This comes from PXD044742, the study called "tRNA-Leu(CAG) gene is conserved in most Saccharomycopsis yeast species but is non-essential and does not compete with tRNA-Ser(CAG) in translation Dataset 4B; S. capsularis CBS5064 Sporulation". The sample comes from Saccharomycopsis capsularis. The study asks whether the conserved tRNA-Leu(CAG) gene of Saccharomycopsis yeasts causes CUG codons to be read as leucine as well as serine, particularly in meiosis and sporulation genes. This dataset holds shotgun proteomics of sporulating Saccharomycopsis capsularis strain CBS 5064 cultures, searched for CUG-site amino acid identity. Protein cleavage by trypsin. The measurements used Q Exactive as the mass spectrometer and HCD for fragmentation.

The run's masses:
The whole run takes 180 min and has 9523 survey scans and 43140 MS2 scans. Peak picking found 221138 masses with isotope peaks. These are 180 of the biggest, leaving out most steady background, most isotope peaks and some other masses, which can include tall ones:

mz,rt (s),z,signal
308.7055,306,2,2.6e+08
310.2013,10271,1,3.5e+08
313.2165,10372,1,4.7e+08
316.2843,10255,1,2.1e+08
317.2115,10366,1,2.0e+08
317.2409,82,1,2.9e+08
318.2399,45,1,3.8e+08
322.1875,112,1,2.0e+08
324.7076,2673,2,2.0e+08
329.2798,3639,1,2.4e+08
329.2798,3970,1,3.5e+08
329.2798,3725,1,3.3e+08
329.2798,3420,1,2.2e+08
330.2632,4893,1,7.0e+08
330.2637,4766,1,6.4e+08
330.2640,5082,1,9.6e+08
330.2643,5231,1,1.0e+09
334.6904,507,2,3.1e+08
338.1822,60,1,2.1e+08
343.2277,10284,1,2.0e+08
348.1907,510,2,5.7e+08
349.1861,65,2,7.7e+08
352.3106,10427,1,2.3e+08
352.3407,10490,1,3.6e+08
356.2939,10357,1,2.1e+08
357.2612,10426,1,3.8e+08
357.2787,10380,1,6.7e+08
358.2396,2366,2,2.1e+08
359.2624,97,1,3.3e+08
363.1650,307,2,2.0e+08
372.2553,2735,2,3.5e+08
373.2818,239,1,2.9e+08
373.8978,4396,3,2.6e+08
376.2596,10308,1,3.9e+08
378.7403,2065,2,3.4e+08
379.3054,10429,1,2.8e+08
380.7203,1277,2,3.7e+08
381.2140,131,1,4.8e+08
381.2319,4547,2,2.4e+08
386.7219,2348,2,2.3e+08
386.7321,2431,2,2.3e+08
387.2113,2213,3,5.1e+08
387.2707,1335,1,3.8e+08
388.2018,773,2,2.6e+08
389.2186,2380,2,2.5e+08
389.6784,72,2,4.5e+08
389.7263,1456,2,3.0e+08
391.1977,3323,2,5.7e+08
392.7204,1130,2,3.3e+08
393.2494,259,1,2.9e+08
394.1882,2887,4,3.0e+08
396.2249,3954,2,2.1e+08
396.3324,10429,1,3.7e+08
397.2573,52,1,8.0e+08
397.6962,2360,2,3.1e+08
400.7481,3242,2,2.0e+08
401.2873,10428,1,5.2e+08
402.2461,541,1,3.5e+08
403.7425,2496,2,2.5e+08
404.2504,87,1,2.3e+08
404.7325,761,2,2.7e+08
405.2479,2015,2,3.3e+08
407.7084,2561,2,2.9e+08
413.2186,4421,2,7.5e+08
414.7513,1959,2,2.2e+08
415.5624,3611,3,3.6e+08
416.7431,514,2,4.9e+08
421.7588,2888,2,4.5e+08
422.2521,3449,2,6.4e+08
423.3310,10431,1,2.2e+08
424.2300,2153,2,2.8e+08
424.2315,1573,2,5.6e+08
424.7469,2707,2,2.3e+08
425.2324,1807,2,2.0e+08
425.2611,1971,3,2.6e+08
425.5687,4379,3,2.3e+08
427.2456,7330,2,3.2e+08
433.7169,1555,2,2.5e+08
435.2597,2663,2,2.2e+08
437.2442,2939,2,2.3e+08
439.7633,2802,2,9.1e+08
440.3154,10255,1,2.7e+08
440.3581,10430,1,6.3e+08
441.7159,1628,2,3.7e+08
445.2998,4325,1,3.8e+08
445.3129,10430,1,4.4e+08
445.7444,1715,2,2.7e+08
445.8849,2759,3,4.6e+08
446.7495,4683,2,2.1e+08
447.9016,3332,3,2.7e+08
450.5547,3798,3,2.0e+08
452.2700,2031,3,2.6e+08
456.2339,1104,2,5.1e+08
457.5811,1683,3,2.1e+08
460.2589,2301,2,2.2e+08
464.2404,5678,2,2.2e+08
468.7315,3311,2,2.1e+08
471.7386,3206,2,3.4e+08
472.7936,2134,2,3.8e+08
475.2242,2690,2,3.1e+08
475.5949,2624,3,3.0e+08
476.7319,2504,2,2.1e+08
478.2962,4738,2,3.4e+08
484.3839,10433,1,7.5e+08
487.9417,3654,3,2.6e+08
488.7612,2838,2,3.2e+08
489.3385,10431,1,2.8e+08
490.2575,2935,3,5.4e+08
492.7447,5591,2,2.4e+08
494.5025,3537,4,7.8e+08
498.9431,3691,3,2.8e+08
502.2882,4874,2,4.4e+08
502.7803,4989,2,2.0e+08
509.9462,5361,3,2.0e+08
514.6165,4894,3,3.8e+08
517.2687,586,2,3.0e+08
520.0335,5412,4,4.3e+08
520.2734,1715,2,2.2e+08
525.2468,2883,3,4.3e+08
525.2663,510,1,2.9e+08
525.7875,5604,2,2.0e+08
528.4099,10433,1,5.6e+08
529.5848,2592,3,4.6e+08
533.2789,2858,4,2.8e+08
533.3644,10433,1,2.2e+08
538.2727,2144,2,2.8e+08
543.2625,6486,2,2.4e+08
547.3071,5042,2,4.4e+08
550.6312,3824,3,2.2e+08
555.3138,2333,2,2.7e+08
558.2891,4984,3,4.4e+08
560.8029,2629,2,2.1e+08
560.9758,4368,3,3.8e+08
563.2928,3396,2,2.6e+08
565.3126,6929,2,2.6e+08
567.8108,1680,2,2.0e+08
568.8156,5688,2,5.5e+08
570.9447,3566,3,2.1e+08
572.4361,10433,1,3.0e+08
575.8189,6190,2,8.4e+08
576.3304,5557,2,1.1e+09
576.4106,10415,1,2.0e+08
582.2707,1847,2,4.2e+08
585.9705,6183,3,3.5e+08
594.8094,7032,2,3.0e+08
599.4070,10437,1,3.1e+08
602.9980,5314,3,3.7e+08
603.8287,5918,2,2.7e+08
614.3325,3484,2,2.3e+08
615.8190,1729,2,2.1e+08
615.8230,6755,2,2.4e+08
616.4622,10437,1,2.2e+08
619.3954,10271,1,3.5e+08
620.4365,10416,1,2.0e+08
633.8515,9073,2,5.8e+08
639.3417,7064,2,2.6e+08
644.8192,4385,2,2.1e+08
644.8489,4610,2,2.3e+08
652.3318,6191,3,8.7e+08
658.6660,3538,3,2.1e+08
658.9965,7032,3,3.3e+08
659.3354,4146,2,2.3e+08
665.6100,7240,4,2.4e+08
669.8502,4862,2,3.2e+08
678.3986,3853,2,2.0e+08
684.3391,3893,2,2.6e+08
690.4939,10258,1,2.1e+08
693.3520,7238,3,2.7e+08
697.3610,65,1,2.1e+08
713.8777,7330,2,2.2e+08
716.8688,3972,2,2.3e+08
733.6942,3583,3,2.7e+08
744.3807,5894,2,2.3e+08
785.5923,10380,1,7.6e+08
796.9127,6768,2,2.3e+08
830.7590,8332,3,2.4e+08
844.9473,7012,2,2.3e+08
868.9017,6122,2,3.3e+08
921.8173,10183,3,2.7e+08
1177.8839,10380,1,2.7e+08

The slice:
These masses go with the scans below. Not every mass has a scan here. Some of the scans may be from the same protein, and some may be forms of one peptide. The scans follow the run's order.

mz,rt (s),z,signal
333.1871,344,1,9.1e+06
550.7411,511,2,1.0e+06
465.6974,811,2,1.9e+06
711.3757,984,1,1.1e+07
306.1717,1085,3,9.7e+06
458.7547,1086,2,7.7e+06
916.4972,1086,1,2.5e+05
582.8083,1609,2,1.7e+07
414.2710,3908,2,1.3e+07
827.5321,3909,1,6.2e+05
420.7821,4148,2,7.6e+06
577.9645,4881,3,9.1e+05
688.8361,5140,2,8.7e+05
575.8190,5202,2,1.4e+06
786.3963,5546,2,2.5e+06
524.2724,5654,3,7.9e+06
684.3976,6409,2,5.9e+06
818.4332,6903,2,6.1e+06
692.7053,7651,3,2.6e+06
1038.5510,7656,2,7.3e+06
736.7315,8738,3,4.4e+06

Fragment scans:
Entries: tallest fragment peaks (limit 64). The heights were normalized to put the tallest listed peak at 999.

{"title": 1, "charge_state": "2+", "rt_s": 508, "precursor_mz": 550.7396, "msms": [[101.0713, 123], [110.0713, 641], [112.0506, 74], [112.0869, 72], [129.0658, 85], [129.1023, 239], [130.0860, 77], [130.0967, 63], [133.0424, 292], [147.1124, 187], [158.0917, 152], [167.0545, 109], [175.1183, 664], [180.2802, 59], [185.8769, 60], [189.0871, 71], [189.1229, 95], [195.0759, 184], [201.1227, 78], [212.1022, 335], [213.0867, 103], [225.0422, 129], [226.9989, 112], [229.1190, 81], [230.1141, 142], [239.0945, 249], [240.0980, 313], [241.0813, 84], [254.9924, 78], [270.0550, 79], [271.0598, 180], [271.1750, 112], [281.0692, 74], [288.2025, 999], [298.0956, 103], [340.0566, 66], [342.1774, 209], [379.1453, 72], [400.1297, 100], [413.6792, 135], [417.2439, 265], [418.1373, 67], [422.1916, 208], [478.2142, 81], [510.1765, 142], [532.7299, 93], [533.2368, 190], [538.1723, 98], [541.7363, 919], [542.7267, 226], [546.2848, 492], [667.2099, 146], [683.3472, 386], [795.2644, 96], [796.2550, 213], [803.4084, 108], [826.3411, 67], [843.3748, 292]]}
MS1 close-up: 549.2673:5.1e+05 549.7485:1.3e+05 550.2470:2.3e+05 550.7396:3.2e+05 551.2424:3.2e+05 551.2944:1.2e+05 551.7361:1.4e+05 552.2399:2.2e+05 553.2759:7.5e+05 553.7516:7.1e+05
Call: QEC(cam)HEEIR
Match confidence: 99%
Source protein: Adenylosuccinate lyase (DASC09_011580, A0AAV5QGE6, Saccharomycopsis crataegensis)
Fragment annotation: 101.0713 a1, 110.0713 Imm-H, 112.0869 Imm-R-NH3, 133.0424 Imm-C(cam), 158.0917 y1-NH3, 175.1183 y1, 230.1141 a2, 240.0980 b2-H2O, 241.0813 b2-NH3, 271.1750 y2-NH3, 288.2025 y2, 298.0956 internal-C(cam)H, 342.1774 y5²⁺, 400.1297 b3-H2O, 413.6792 y6-NH3²⁺, 417.2439 y3, 418.1373 b3, 422.1916 y6²⁺, 538.1723 b4-NH3, 541.7363 prec-H2O²⁺, 546.2848 y4, 667.2099 b5-NH3, 683.3472 y5, 795.2644 b6-H2O, 796.2550 b6-NH3, 826.3411 y6-NH3, 843.3748 y6

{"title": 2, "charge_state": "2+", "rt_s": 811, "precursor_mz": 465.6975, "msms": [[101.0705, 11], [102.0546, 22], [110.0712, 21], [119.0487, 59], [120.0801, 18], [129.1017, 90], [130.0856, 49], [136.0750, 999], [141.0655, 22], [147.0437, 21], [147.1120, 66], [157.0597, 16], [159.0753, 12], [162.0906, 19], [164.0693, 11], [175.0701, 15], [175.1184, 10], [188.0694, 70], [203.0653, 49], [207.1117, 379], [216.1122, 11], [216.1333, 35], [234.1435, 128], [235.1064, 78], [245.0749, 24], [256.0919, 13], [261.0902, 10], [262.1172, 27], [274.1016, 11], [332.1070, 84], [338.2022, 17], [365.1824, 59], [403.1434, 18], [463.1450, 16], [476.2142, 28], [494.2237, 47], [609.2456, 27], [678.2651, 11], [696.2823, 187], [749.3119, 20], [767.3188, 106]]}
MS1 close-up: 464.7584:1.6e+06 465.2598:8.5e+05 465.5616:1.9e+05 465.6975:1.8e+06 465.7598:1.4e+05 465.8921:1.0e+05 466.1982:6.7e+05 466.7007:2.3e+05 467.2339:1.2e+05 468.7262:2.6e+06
Call: YASDEMSK
Match confidence: 99%
Source protein: Adenylosuccinate lyase (DASC09_011580, A0AAV5QGE6, Saccharomycopsis crataegensis)
Fragment annotation: 102.0546 Imm-E, 129.1017 y1-H2O, 130.0856 y1-NH3, 136.0750 Imm-Y, 141.0655 internal-AS-H2O, 147.1120 y1, 159.0753 internal-AS, 175.0701 internal-SD-CO, 203.0653 internal-SD, 207.1117 a2, 216.1333 y2-H2O, 234.1435 y2, 235.1064 b2, 245.0749 internal-DE, 256.0919 internal-ASD-H2O, 261.0902 internal-EM, 274.1016 internal-ASD, 332.1070 internal-SDE, 365.1824 y3, 403.1434 internal-ASDE, 463.1450 internal-SDEM, 476.2142 y4-H2O, 494.2237 y4, 609.2456 y5, 678.2651 y6-H2O, 696.2823 y6, 749.3119 y7-H2O, 767.3188 y7

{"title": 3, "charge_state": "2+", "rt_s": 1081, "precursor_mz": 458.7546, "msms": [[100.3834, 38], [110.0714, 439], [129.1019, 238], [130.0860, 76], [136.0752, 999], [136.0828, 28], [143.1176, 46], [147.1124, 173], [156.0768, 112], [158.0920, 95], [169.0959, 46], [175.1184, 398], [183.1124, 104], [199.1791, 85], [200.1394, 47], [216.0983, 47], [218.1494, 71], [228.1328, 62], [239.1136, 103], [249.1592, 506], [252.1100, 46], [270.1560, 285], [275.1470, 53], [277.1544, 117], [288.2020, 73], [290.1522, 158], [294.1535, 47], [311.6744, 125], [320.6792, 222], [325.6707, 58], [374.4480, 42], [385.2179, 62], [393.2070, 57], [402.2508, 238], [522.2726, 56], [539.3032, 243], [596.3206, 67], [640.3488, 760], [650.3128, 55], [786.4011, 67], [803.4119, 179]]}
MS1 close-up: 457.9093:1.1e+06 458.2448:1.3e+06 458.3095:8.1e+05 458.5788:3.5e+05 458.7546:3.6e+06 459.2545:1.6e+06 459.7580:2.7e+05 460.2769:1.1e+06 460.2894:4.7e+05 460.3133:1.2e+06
Call: LYTHNIR
Match confidence: 99%
Source protein: Endonuclease/exonuclease/phosphatase domain-containing protein (DASC09_039180, A0AAV5QP68, Saccharomycopsis crataegensis)
Fragment annotation: 110.0714 Imm-H, 136.0752 Imm-Y, 158.0920 y1-NH3, 175.1184 y1, 200.1394 internal-NI-CO, 228.1328 internal-NI, 239.1136 internal-TH, 249.1592 a2, 252.1100 internal-HN, 270.1560 y4²⁺, 277.1544 b2, 288.2020 y2, 311.6744 y5-H2O²⁺, 320.6792 y5²⁺, 385.2179 y3-NH3, 393.2070 y6-H2O²⁺, 522.2726 y4-NH3, 539.3032 y4, 640.3488 y5, 803.4119 y6

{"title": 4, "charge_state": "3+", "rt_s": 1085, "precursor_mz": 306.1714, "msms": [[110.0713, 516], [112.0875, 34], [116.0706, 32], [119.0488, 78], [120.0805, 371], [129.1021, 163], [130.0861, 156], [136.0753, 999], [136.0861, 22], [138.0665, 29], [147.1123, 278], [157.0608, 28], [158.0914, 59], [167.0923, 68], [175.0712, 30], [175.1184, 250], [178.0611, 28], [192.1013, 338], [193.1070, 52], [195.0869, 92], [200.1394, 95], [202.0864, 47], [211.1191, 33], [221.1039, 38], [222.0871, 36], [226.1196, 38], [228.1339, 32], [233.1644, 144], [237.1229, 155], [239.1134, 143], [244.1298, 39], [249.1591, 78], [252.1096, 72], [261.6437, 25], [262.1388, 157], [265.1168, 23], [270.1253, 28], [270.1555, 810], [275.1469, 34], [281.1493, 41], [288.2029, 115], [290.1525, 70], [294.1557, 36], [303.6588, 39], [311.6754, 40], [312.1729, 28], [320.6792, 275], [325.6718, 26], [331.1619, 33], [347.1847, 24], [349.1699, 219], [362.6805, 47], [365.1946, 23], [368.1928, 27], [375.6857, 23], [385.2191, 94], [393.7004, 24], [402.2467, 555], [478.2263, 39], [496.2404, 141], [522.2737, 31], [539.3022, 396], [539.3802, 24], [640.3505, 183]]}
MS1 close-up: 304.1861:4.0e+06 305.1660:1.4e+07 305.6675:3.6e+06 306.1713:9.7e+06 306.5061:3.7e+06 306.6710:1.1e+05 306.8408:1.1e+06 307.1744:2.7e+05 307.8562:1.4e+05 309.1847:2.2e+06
Same neutral mass as scan 3, in a different charge state and at about the same time. Shared peaks include scan 3's y1, y2, y4, y4²⁺, y5 and y5²⁺.
Call: LYTHNIR
Match confidence: 99%
Source protein: Endonuclease/exonuclease/phosphatase domain-containing protein (DASC09_039180, A0AAV5QP68, Saccharomycopsis crataegensis)
Fragment annotation: 110.0713 Imm-H, 112.0875 Imm-R-NH3, 136.0753 Imm-Y, 158.0914 y1-NH3, 175.1184 y1, 200.1394 internal-NI-CO, 211.1191 internal-TH-CO, 221.1039 internal-TH-H2O, 228.1339 internal-NI, 237.1229 internal-YT-CO, 239.1134 internal-TH, 249.1591 a2, 252.1096 internal-HN, 261.6437 y4-NH3²⁺, 265.1168 internal-YT, 270.1555 y4²⁺, 288.2029 y2, 311.6754 y5-H2O²⁺, 320.6792 y5²⁺, 365.1946 internal-HNI, 385.2191 y3-NH3, 393.7004 y6-NH3²⁺, 402.2467 y3, 522.2737 y4-NH3, 539.3022 y4, 640.3505 y5

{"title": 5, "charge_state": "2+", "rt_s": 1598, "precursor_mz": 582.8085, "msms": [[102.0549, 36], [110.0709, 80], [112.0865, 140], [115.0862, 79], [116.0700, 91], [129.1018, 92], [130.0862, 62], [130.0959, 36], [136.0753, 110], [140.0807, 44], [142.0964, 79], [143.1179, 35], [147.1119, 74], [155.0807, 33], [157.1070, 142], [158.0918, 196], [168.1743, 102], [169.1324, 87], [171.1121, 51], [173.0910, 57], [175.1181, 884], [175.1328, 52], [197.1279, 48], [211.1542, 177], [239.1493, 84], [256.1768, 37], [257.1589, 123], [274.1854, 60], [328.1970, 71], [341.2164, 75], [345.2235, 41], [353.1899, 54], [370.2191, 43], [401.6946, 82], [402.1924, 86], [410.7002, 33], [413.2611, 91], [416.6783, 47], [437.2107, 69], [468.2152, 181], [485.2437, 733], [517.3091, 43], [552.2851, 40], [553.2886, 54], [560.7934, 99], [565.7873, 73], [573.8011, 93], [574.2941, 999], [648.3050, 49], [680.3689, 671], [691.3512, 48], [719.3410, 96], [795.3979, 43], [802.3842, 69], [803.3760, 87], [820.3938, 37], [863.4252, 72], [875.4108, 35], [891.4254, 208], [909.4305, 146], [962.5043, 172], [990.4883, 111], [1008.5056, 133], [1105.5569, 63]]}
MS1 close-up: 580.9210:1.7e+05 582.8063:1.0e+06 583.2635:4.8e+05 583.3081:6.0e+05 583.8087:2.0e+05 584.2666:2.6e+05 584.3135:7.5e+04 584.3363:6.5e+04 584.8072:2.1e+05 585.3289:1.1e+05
Call: RVNDYATAVR
Match confidence: 99%
Source protein: Cytochrome c oxidase subunit 6, mitochondrial (DASC09_018970, A0AAV5QIE4, Saccharomycopsis crataegensis)
Fragment annotation: 112.0865 Imm-R-NH3, 136.0753 Imm-Y, 143.1179 internal-AV-CO, 155.0807 internal-AT-H2O, 157.1070 y1-H2O, 158.0918 y1-NH3, 171.1121 internal-AV, 173.0910 internal-AT, 175.1181 y1, 239.1493 b2-NH3, 256.1768 b2, 257.1589 y2-NH3, 274.1854 y2, 328.1970 y3-NH3, 345.2235 y3, 353.1899 b3-NH3, 370.2191 b3, 401.6946 b7-H2O²⁺, 402.1924 b7-NH3²⁺, 410.7002 b7²⁺, 437.2107 b8-H2O²⁺, 468.2152 b4-NH3, 485.2437 b4, 517.3091 y5, 573.8011 prec-H2O²⁺, 574.2941 prec-NH3²⁺, 648.3050 b5, 680.3689 y6, 691.3512 a6, 719.3410 b6, 795.3979 y7, 802.3842 b7-H2O, 803.3760 b7-NH3, 820.3938 b7, 891.4254 b8, 909.4305 y8, 962.5043 a9, 990.4883 b9, 1008.5056 y9

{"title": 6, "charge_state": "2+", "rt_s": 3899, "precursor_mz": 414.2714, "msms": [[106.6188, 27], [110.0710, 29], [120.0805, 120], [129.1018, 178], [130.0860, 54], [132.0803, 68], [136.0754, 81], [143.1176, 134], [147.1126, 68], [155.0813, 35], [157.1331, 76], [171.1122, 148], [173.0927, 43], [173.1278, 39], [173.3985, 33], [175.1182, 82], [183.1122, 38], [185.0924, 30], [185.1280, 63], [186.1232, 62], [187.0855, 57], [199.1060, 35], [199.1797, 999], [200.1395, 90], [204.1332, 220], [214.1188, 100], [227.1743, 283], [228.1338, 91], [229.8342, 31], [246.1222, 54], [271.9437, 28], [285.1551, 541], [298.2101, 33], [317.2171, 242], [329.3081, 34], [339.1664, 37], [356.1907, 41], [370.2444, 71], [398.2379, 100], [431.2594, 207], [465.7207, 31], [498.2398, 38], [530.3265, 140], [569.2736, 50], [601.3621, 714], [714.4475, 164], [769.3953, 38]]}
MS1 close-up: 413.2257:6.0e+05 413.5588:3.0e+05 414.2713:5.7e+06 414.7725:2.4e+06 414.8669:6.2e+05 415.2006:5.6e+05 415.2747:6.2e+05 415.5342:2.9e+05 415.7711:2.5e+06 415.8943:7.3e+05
Call: ILAVNLGK
Match confidence: 99%
Source protein: Dihydroorotate dehydrogenase (quinone), mitochondrial (DASC09_035950, A0AAV5QNY5, Saccharomycopsis crataegensis)
Fragment annotation: 129.1018 y1-H2O, 130.0860 y1-NH3, 143.1176 internal-AV-CO, 147.1126 y1, 157.1331 internal-LA-CO, 171.1122 internal-AV, 185.1280 internal-LA, 186.1232 y2-H2O, 199.1797 a2, 200.1395 internal-NL-CO, 204.1332 y2, 214.1188 internal-VN, 227.1743 b2, 228.1338 internal-NL, 285.1551 internal-AVN, 298.2101 b3, 317.2171 y3, 398.2379 internal-LAVN, 431.2594 y4, 530.3265 y5, 601.3621 y6, 714.4475 y7

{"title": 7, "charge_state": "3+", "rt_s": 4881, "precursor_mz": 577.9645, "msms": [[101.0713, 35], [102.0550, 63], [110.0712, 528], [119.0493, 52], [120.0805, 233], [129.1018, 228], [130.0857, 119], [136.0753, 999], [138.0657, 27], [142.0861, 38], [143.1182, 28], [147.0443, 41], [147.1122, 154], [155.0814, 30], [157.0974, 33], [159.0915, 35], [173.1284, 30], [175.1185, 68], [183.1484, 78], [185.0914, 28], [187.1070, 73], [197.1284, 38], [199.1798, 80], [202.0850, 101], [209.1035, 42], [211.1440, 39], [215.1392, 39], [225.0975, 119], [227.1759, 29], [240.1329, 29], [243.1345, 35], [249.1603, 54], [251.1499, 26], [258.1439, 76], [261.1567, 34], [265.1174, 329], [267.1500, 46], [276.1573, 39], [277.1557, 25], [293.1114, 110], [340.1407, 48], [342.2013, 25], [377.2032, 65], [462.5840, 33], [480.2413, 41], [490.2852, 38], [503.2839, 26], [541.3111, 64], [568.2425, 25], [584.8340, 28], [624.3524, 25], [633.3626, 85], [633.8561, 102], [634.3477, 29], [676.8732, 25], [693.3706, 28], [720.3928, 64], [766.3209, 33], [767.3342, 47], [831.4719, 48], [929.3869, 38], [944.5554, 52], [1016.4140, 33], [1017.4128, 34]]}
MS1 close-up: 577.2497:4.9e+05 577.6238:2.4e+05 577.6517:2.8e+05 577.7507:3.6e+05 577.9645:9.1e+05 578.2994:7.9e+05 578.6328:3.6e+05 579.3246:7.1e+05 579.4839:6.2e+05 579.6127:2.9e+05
Call: YESSPSHIE(me)VVLTEK
Match confidence: 85%
Source protein: YL17 (DASC09_023310, A0AAV5QJZ2, Saccharomycopsis crataegensis)
Fragment annotation: 102.0550 Imm-E, 110.0712 Imm-H, 129.1018 y1-H2O, 130.0857 y1-NH3, 136.0753 Imm-Y, 147.1122 y1, 157.0974 internal-SP-CO, 185.0914 internal-SP, 197.1284 internal-LT-H2O, 215.1392 internal-LT, 225.0975 internal-SH, 243.1345 internal-E(me)V, 251.1499 internal-HI, 258.1439 y2-H2O, 265.1174 a2, 276.1573 y2, 293.1114 b2, 342.2013 internal-E(me)VV, 377.2032 y3, 490.2852 y4, 541.3111 y9²⁺, 584.8340 y10²⁺, 624.3524 y11-H2O²⁺, 633.3626 y11²⁺, 676.8732 y12²⁺, 720.3928 y13²⁺, 831.4719 y7, 944.5554 y8

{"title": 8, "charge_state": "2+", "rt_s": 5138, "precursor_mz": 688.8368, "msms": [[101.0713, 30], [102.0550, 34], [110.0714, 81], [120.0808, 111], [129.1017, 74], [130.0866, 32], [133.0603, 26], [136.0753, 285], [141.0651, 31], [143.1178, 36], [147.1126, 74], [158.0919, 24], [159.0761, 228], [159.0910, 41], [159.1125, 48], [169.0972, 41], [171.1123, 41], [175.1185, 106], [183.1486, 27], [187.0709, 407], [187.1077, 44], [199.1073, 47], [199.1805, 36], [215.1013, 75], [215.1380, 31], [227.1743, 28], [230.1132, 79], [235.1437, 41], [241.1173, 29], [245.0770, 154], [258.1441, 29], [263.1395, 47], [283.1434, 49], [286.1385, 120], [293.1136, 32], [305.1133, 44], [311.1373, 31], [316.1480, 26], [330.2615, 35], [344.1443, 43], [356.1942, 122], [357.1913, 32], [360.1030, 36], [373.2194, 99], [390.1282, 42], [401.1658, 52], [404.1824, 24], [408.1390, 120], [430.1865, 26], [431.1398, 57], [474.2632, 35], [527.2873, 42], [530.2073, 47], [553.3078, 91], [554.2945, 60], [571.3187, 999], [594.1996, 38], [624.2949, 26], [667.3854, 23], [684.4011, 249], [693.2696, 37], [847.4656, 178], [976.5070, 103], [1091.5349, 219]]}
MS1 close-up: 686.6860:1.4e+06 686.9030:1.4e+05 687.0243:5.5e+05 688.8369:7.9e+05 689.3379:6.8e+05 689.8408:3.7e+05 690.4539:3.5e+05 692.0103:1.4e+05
Call: no peptide assigned

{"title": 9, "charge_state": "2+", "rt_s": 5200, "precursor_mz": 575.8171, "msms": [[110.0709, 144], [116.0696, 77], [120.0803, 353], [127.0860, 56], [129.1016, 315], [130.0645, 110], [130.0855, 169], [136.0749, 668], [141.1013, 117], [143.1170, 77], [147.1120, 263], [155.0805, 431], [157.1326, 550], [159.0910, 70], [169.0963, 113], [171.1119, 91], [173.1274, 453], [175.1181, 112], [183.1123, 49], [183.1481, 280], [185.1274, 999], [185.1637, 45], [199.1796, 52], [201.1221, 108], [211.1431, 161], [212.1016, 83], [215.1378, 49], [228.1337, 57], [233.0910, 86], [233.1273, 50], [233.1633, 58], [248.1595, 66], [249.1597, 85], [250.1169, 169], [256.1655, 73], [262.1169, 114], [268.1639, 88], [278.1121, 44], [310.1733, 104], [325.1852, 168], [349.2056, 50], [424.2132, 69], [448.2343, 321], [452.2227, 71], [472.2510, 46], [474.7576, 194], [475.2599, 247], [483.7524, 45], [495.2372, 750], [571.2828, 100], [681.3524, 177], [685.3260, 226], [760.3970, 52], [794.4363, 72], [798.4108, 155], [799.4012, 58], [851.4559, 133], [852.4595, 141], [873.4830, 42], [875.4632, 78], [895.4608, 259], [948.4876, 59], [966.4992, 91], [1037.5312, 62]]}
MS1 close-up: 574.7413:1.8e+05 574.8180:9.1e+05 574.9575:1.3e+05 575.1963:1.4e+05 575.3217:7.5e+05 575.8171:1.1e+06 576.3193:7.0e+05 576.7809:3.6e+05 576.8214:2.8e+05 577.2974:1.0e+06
Call: IAAPLNFNYK
Match confidence: 99%
Source protein: Pcs60 protein (DASC09_058620, A0AAV5QUB9, Saccharomycopsis crataegensis)
Fragment annotation: 120.0803 Imm-F, 129.1016 y1-H2O, 130.0855 y1-NH3, 136.0749 Imm-Y, 141.1013 internal-AP-CO, 147.1120 y1, 157.1326 a2, 169.0963 internal-AP, 183.1481 internal-PL-CO, 185.1274 b2, 211.1431 internal-PL, 228.1337 internal-LN, 250.1169 internal-NY-CO, 256.1655 b3, 262.1169 internal-NF, 278.1121 internal-NY, 310.1733 y2, 325.1852 internal-PLN, 424.2132 y3, 448.2343 y7²⁺, 472.2510 internal-PLNF, 483.7524 y8²⁺, 571.2828 y4, 685.3260 y5, 798.4108 y6, 895.4608 y7, 966.4992 y8, 1037.5312 y9

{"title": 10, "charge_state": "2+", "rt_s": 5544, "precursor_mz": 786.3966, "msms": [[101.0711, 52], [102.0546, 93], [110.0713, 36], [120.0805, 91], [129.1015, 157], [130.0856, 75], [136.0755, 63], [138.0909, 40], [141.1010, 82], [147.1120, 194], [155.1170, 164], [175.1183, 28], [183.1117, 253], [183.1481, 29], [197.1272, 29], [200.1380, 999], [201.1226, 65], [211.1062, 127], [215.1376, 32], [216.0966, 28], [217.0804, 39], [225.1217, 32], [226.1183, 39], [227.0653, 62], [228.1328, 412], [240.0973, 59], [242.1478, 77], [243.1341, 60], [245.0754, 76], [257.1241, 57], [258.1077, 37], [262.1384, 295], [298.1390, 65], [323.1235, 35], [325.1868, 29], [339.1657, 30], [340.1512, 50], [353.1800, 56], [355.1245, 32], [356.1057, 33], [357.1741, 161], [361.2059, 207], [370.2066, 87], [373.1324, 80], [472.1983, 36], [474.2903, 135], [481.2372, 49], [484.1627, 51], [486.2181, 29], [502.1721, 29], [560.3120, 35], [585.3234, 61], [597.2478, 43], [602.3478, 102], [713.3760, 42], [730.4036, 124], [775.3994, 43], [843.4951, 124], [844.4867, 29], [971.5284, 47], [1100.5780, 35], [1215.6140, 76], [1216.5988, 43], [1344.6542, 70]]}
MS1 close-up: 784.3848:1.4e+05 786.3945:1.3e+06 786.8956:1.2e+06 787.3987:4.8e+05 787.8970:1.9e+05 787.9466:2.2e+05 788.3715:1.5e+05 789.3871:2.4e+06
Call: NLEDEQLQQIVDK
Match confidence: 99%
Source protein: Calcineurin subunit B (DASC09_043860, A0AAV5QQP5, Saccharomycopsis crataegensis)
Fragment annotation: 101.0711 Imm-Q, 102.0546 Imm-E, 129.1015 y1-H2O, 130.0856 y1-NH3, 147.1120 y1, 200.1380 a2, 211.1062 b2-NH3, 215.1376 internal-LE-CO, 217.0804 internal-ED-CO, 225.1217 internal-LE-H2O, 227.0653 internal-ED-H2O, 228.1328 b2, 240.0973 internal-EQ-H2O, 242.1478 internal-QL, 243.1341 internal-LE, 245.0754 internal-ED, 257.1241 internal-QQ, 258.1077 internal-EQ, 262.1384 y2, 339.1657 b3-H2O, 340.1512 b3-NH3, 355.1245 internal-DEQ-H2O, 357.1741 b3, 361.2059 y3, 370.2066 internal-QLQ, 373.1324 internal-DEQ, 472.1983 b4, 474.2903 y4, 486.2181 internal-DEQL, 502.1721 internal-EDEQ, 585.3234 y5-NH3, 602.3478 y5, 713.3760 y6-NH3, 730.4036 y6, 843.4951 y7, 1100.5780 y9, 1215.6140 y10, 1344.6542 y11

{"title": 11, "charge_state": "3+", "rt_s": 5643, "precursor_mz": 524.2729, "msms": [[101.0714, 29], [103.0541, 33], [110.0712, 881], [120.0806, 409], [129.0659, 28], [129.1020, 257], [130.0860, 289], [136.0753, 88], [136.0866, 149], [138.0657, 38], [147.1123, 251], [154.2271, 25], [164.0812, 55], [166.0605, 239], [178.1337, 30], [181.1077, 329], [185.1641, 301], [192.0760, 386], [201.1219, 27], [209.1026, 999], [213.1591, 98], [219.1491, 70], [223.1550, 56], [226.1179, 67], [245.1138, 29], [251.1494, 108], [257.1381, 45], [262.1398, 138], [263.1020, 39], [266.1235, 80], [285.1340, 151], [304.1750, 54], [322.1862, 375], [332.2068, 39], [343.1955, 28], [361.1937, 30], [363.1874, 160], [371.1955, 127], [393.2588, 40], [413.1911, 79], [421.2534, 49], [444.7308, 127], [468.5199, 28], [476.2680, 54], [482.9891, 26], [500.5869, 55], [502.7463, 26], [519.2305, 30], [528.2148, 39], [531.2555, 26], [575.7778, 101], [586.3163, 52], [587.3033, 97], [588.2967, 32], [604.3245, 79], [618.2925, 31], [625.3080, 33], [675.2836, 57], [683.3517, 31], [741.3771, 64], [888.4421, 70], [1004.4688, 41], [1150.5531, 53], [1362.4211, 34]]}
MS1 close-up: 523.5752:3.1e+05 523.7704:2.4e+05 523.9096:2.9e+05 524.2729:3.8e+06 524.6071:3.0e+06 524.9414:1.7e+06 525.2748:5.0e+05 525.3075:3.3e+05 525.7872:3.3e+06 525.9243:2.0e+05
Call: AHLVFDFHQITDK
Match confidence: 99%
Source protein: Adenylosuccinate synthetase (DASC09_045980, A0AAV5QSZ9, Saccharomycopsis crataegensis)
Fragment annotation: 101.0714 Imm-Q, 110.0712 Imm-H, 120.0806 Imm-F, 129.1020 y1-H2O, 130.0860 y1-NH3, 147.1123 y1, 181.1077 a2, 185.1641 internal-LV-CO, 209.1026 b2, 213.1591 internal-LV, 223.1550 internal-HL-CO, 245.1138 y2-NH3, 251.1494 internal-HL, 257.1381 internal-FH-CO, 262.1398 y2, 263.1020 internal-FD, 266.1235 internal-HQ, 285.1340 internal-FH, 304.1750 b3-H2O, 322.1862 b3, 343.1955 internal-QIT, 363.1874 y3, 371.1955 y6²⁺, 393.2588 a4, 413.1911 internal-FHQ, 421.2534 b4, 444.7308 y7²⁺, 476.2680 y4, 528.2148 internal-DFHQ, 575.7778 y9²⁺, 586.3163 y5-H2O, 587.3033 y5-NH3, 604.3245 y5, 625.3080 y10²⁺, 683.3517 b6, 741.3771 y6, 888.4421 y7, 1150.5531 y9

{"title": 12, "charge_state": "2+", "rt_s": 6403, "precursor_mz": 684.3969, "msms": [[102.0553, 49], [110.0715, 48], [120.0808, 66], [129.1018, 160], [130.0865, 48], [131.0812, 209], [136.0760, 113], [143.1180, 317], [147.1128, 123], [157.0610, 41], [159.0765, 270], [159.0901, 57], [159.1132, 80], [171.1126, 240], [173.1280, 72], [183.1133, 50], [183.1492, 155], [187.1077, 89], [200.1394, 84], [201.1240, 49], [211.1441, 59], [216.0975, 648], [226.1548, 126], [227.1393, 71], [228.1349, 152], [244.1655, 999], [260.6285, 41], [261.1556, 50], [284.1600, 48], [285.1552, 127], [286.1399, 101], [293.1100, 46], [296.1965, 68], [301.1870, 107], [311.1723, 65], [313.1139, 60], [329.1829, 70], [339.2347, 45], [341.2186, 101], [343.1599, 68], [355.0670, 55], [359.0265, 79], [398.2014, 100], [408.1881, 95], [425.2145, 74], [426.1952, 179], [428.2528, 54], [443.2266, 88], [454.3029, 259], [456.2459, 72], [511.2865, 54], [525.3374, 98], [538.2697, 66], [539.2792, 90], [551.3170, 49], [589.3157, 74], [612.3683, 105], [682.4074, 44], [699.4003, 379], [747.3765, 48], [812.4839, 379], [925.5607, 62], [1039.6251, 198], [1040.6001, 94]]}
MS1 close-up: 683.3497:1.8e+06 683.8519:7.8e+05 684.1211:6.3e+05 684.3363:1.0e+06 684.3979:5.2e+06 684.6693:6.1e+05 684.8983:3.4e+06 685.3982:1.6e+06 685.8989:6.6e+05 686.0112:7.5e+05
Call: SAGLNLLSSAPIPK
Match confidence: 99%
Source protein: COPII subunit (DASC09_005790, A0AAV5QFY2, Saccharomycopsis crataegensis)
Fragment annotation: 129.1018 y1-H2O, 130.0865 y1-NH3, 131.0812 a2, 143.1180 internal-GL-CO, 147.1128 y1, 159.0765 b2, 171.1126 internal-GL, 173.1280 internal-LS-CO, 183.1133 internal-LS-H2O, 183.1492 internal-PI-CO, 200.1394 internal-LN-CO, 201.1240 internal-LS, 211.1441 internal-PI, 216.0975 b3, 226.1548 y2-H2O, 227.1393 y2-NH3, 228.1349 internal-LN, 244.1655 y2, 285.1552 internal-GLN, 301.1870 a4, 311.1723 b4-H2O, 329.1829 b4, 341.2186 internal-LNL, 343.1599 internal-SSAP, 425.2145 b5-H2O, 426.1952 b5-NH3, 428.2528 internal-NLLS, 443.2266 b5, 454.3029 y4, 525.3374 y5, 539.2792 b6-NH3, 612.3683 y6, 699.4003 y7, 812.4839 y8, 925.5607 y9, 1039.6251 y10

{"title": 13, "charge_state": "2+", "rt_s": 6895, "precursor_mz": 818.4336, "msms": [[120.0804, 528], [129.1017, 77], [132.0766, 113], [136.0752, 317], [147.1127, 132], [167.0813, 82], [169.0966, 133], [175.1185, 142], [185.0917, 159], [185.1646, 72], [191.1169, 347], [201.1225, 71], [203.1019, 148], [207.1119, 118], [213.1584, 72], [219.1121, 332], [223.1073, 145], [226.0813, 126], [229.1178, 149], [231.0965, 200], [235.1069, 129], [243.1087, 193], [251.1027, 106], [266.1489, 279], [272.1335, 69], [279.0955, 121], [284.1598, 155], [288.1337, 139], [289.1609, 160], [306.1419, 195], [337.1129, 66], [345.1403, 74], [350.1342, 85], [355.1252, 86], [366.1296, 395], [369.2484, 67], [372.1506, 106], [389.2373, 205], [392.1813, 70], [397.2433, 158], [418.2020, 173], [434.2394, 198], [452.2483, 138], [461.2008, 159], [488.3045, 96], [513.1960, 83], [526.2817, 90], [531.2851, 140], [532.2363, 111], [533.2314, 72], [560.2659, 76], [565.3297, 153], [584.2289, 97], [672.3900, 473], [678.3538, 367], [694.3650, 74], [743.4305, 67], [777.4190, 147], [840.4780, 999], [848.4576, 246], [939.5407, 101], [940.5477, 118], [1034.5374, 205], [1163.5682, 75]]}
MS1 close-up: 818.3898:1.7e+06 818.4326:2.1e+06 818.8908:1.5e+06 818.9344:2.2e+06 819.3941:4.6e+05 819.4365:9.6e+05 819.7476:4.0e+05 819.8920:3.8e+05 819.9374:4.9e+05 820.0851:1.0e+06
Call: AFSYDLVPAPSVIEK
Match confidence: 99%
Source protein: Cytochrome c oxidase subunit 6, mitochondrial (DASC09_018970, A0AAV5QIE4, Saccharomycopsis crataegensis)
Fragment annotation: 120.0804 Imm-F, 129.1017 y1-H2O, 136.0752 Imm-Y, 147.1127 y1, 191.1169 a2, 219.1121 b2, 266.1489 internal-PAP, 284.1598 internal-PSV, 288.1337 b3-H2O, 306.1419 b3, 366.1296 internal-SYD, 389.2373 y3, 392.1813 internal-YDL, 397.2433 internal-PSVI, 452.2483 internal-PAPSV, 488.3045 y4, 513.1960 internal-FSYD, 526.2817 internal-PSVIE, 565.3297 internal-PAPSVI, 584.2289 b5, 672.3900 y6, 743.4305 y7, 840.4780 y8, 939.5407 y9, 940.5477 y9+i

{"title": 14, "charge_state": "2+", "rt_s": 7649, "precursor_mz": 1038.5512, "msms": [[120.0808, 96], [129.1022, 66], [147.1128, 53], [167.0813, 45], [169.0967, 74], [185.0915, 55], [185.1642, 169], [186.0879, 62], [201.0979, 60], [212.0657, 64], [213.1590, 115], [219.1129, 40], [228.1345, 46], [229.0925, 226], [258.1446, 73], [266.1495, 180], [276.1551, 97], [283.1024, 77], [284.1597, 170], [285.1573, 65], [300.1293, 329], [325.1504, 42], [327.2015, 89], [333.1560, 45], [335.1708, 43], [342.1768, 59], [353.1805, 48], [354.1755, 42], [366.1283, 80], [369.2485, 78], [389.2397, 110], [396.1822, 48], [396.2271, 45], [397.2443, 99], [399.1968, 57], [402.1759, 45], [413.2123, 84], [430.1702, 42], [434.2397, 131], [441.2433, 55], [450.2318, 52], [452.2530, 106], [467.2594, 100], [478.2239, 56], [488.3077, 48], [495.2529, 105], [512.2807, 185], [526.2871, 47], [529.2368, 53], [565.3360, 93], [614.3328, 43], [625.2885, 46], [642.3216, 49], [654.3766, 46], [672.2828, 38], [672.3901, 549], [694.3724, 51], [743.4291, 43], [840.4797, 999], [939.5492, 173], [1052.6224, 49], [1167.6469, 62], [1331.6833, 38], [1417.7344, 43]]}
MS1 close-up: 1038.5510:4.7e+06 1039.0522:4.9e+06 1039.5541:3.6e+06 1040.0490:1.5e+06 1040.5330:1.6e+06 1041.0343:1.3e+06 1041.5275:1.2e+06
Compared with scan 13, the neutral mass is about 440.24 Da heavier. Shared peaks include that scan's y1, y3, y4, y6, y7, y8 and y9.
Call: VLNNAFSYDLVPAPSVIEK
Match confidence: 99%
Source protein: Cytochrome c oxidase subunit 6, mitochondrial (DASC09_018970, A0AAV5QIE4, Saccharomycopsis crataegensis)
Fragment annotation: 120.0808 Imm-F, 129.1022 y1-H2O, 147.1128 y1, 167.0813 internal-PS-H2O, 169.0967 internal-PA, 185.0915 internal-PS, 185.1642 a2, 186.0879 internal-NA, 201.0979 internal-NN-CO, 213.1590 b2, 219.1129 internal-AF, 228.1345 internal-LN, 229.0925 internal-NN, 258.1446 y2-H2O, 266.1495 internal-PAP, 276.1551 y2, 284.1597 internal-PSV, 300.1293 internal-NNA, 327.2015 b3, 333.1560 internal-NAF, 342.1768 internal-LNN, 353.1805 internal-PAPS, 366.1283 internal-SYD, 389.2397 y3, 397.2443 internal-PSVI, 413.2123 internal-LNNA, 441.2433 b4, 488.3077 y4, 495.2529 b5-NH3, 512.2807 b5, 526.2871 internal-PSVIE, 565.3360 internal-PAPSVI, 642.3216 b6-NH3, 654.3766 y6-H2O, 672.3901 y6, 743.4291 y7, 840.4797 y8, 939.5492 y9, 1052.6224 y10, 1167.6469 y11, 1417.7344 y13

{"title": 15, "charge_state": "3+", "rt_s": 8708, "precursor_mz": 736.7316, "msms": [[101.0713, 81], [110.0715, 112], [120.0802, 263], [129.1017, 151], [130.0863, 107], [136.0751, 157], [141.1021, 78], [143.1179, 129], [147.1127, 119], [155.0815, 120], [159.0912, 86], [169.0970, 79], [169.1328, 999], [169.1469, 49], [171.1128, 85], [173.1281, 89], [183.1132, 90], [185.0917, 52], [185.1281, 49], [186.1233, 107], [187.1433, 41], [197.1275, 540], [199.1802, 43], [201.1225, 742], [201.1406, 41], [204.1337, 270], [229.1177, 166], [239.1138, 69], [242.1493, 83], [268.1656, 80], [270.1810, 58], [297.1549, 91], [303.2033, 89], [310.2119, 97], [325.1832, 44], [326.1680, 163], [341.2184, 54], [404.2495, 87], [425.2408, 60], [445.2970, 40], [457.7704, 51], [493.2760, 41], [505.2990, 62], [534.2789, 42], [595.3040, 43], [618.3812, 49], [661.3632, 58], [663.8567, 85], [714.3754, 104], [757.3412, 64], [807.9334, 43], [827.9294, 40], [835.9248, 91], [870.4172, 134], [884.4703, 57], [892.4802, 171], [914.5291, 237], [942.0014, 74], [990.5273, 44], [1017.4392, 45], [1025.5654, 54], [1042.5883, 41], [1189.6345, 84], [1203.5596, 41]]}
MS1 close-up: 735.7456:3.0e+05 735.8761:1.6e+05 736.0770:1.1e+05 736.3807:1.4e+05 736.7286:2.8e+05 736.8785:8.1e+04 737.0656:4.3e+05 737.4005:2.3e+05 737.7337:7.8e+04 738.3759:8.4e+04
Call: DLPVLGWTHFQPAQLTTVGK
Match confidence: 99%
Source protein: Adenylosuccinate lyase (DASC09_011580, A0AAV5QGE6, Saccharomycopsis crataegensis)
Fragment annotation: 101.0713 Imm-Q, 110.0715 Imm-H, 120.0802 Imm-F, 129.1017 y1-H2O, 130.0863 y1-NH3, 141.1021 internal-PA-CO, 143.1179 internal-LG-CO, 147.1127 y1, 159.0912 Imm-W, 169.0970 internal-PA, 169.1328 internal-PV-CO, 171.1128 internal-LG, 186.1233 y2-H2O, 197.1275 internal-PV, 201.1225 a2, 204.1337 y2, 229.1177 b2, 239.1138 internal-TH, 242.1493 internal-QL, 270.1810 internal-VLG, 297.1549 internal-QPA, 303.2033 y3, 310.2119 internal-LPV, 326.1680 b3, 404.2495 y4, 425.2408 b4, 457.7704 y9²⁺, 505.2990 y5, 618.3812 y6, 663.8567 y12²⁺, 714.3754 y13²⁺, 835.9248 y15²⁺, 892.4802 y16²⁺, 914.5291 y9, 942.0014 y17²⁺, 990.5273 y18²⁺, 1025.5654 y10-NH3, 1042.5883 y10, 1189.6345 y11

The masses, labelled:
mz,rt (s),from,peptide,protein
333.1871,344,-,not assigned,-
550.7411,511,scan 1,QEC(cam)HEEIR,Adenylosuccinate lyase (A0AAV5QGE6)
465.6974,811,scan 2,YASDEMSK,Adenylosuccinate lyase (A0AAV5QGE6)
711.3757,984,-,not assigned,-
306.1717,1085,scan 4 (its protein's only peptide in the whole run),LYTHNIR,Endonuclease/exonuclease/phosphatase domain-containing protein (A0AAV5QP68) (rests on one peptide)
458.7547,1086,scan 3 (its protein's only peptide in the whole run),LYTHNIR,Endonuclease/exonuclease/phosphatase domain-containing protein (A0AAV5QP68) (rests on one peptide)
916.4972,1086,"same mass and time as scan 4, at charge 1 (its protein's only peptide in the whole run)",LYTHNIR,Endonuclease/exonuclease/phosphatase domain-containing protein (A0AAV5QP68) (rests on one peptide)
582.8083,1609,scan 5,RVNDYATAVR,"Cytochrome c oxidase subunit 6, mitochondrial (A0AAV5QIE4)"
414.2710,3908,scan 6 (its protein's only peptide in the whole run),ILAVNLGK,"Dihydroorotate dehydrogenase (quinone), mitochondrial (A0AAV5QNY5) (rests on one peptide)"
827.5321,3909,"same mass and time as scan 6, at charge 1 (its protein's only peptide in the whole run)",ILAVNLGK,"Dihydroorotate dehydrogenase (quinone), mitochondrial (A0AAV5QNY5) (rests on one peptide)"
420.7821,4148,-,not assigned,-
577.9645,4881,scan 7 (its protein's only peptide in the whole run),YESSPSHIE(me)VVLTEK,YL17 (A0AAV5QJZ2) (rests on one peptide)
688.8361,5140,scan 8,not assigned,-
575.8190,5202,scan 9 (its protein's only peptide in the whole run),IAAPLNFNYK,Pcs60 protein (A0AAV5QUB9) (rests on one peptide)
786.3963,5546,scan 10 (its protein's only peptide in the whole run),NLEDEQLQQIVDK,Calcineurin subunit B (A0AAV5QQP5) (rests on one peptide)
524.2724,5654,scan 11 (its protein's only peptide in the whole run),AHLVFDFHQITDK,Adenylosuccinate synthetase (A0AAV5QSZ9) (rests on one peptide)
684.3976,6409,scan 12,SAGLNLLSSAPIPK,COPII subunit (A0AAV5QFY2)
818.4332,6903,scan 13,AFSYDLVPAPSVIEK,"Cytochrome c oxidase subunit 6, mitochondrial (A0AAV5QIE4)"
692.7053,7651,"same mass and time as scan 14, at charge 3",VLNNAFSYDLVPAPSVIEK,"Cytochrome c oxidase subunit 6, mitochondrial (A0AAV5QIE4)"
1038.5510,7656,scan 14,VLNNAFSYDLVPAPSVIEK,"Cytochrome c oxidase subunit 6, mitochondrial (A0AAV5QIE4)"
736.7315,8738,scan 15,DLPVLGWTHFQPAQLTTVGK,Adenylosuccinate lyase (A0AAV5QGE6)

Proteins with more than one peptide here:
- Scans 1, 2 and 15: 3 peptides of Adenylosuccinate lyase (DASC09_011580, A0AAV5QGE6, Saccharomycopsis crataegensis). These scans cover residues 15-22, 148-167 and 394-401 of its 482 residues.
- Scans 5, 13 and 14: 3 peptides of Cytochrome c oxidase subunit 6, mitochondrial (DASC09_018970, A0AAV5QIE4, Saccharomycopsis crataegensis). These scans cover residues 65-83 and 90-99 of its 141 residues.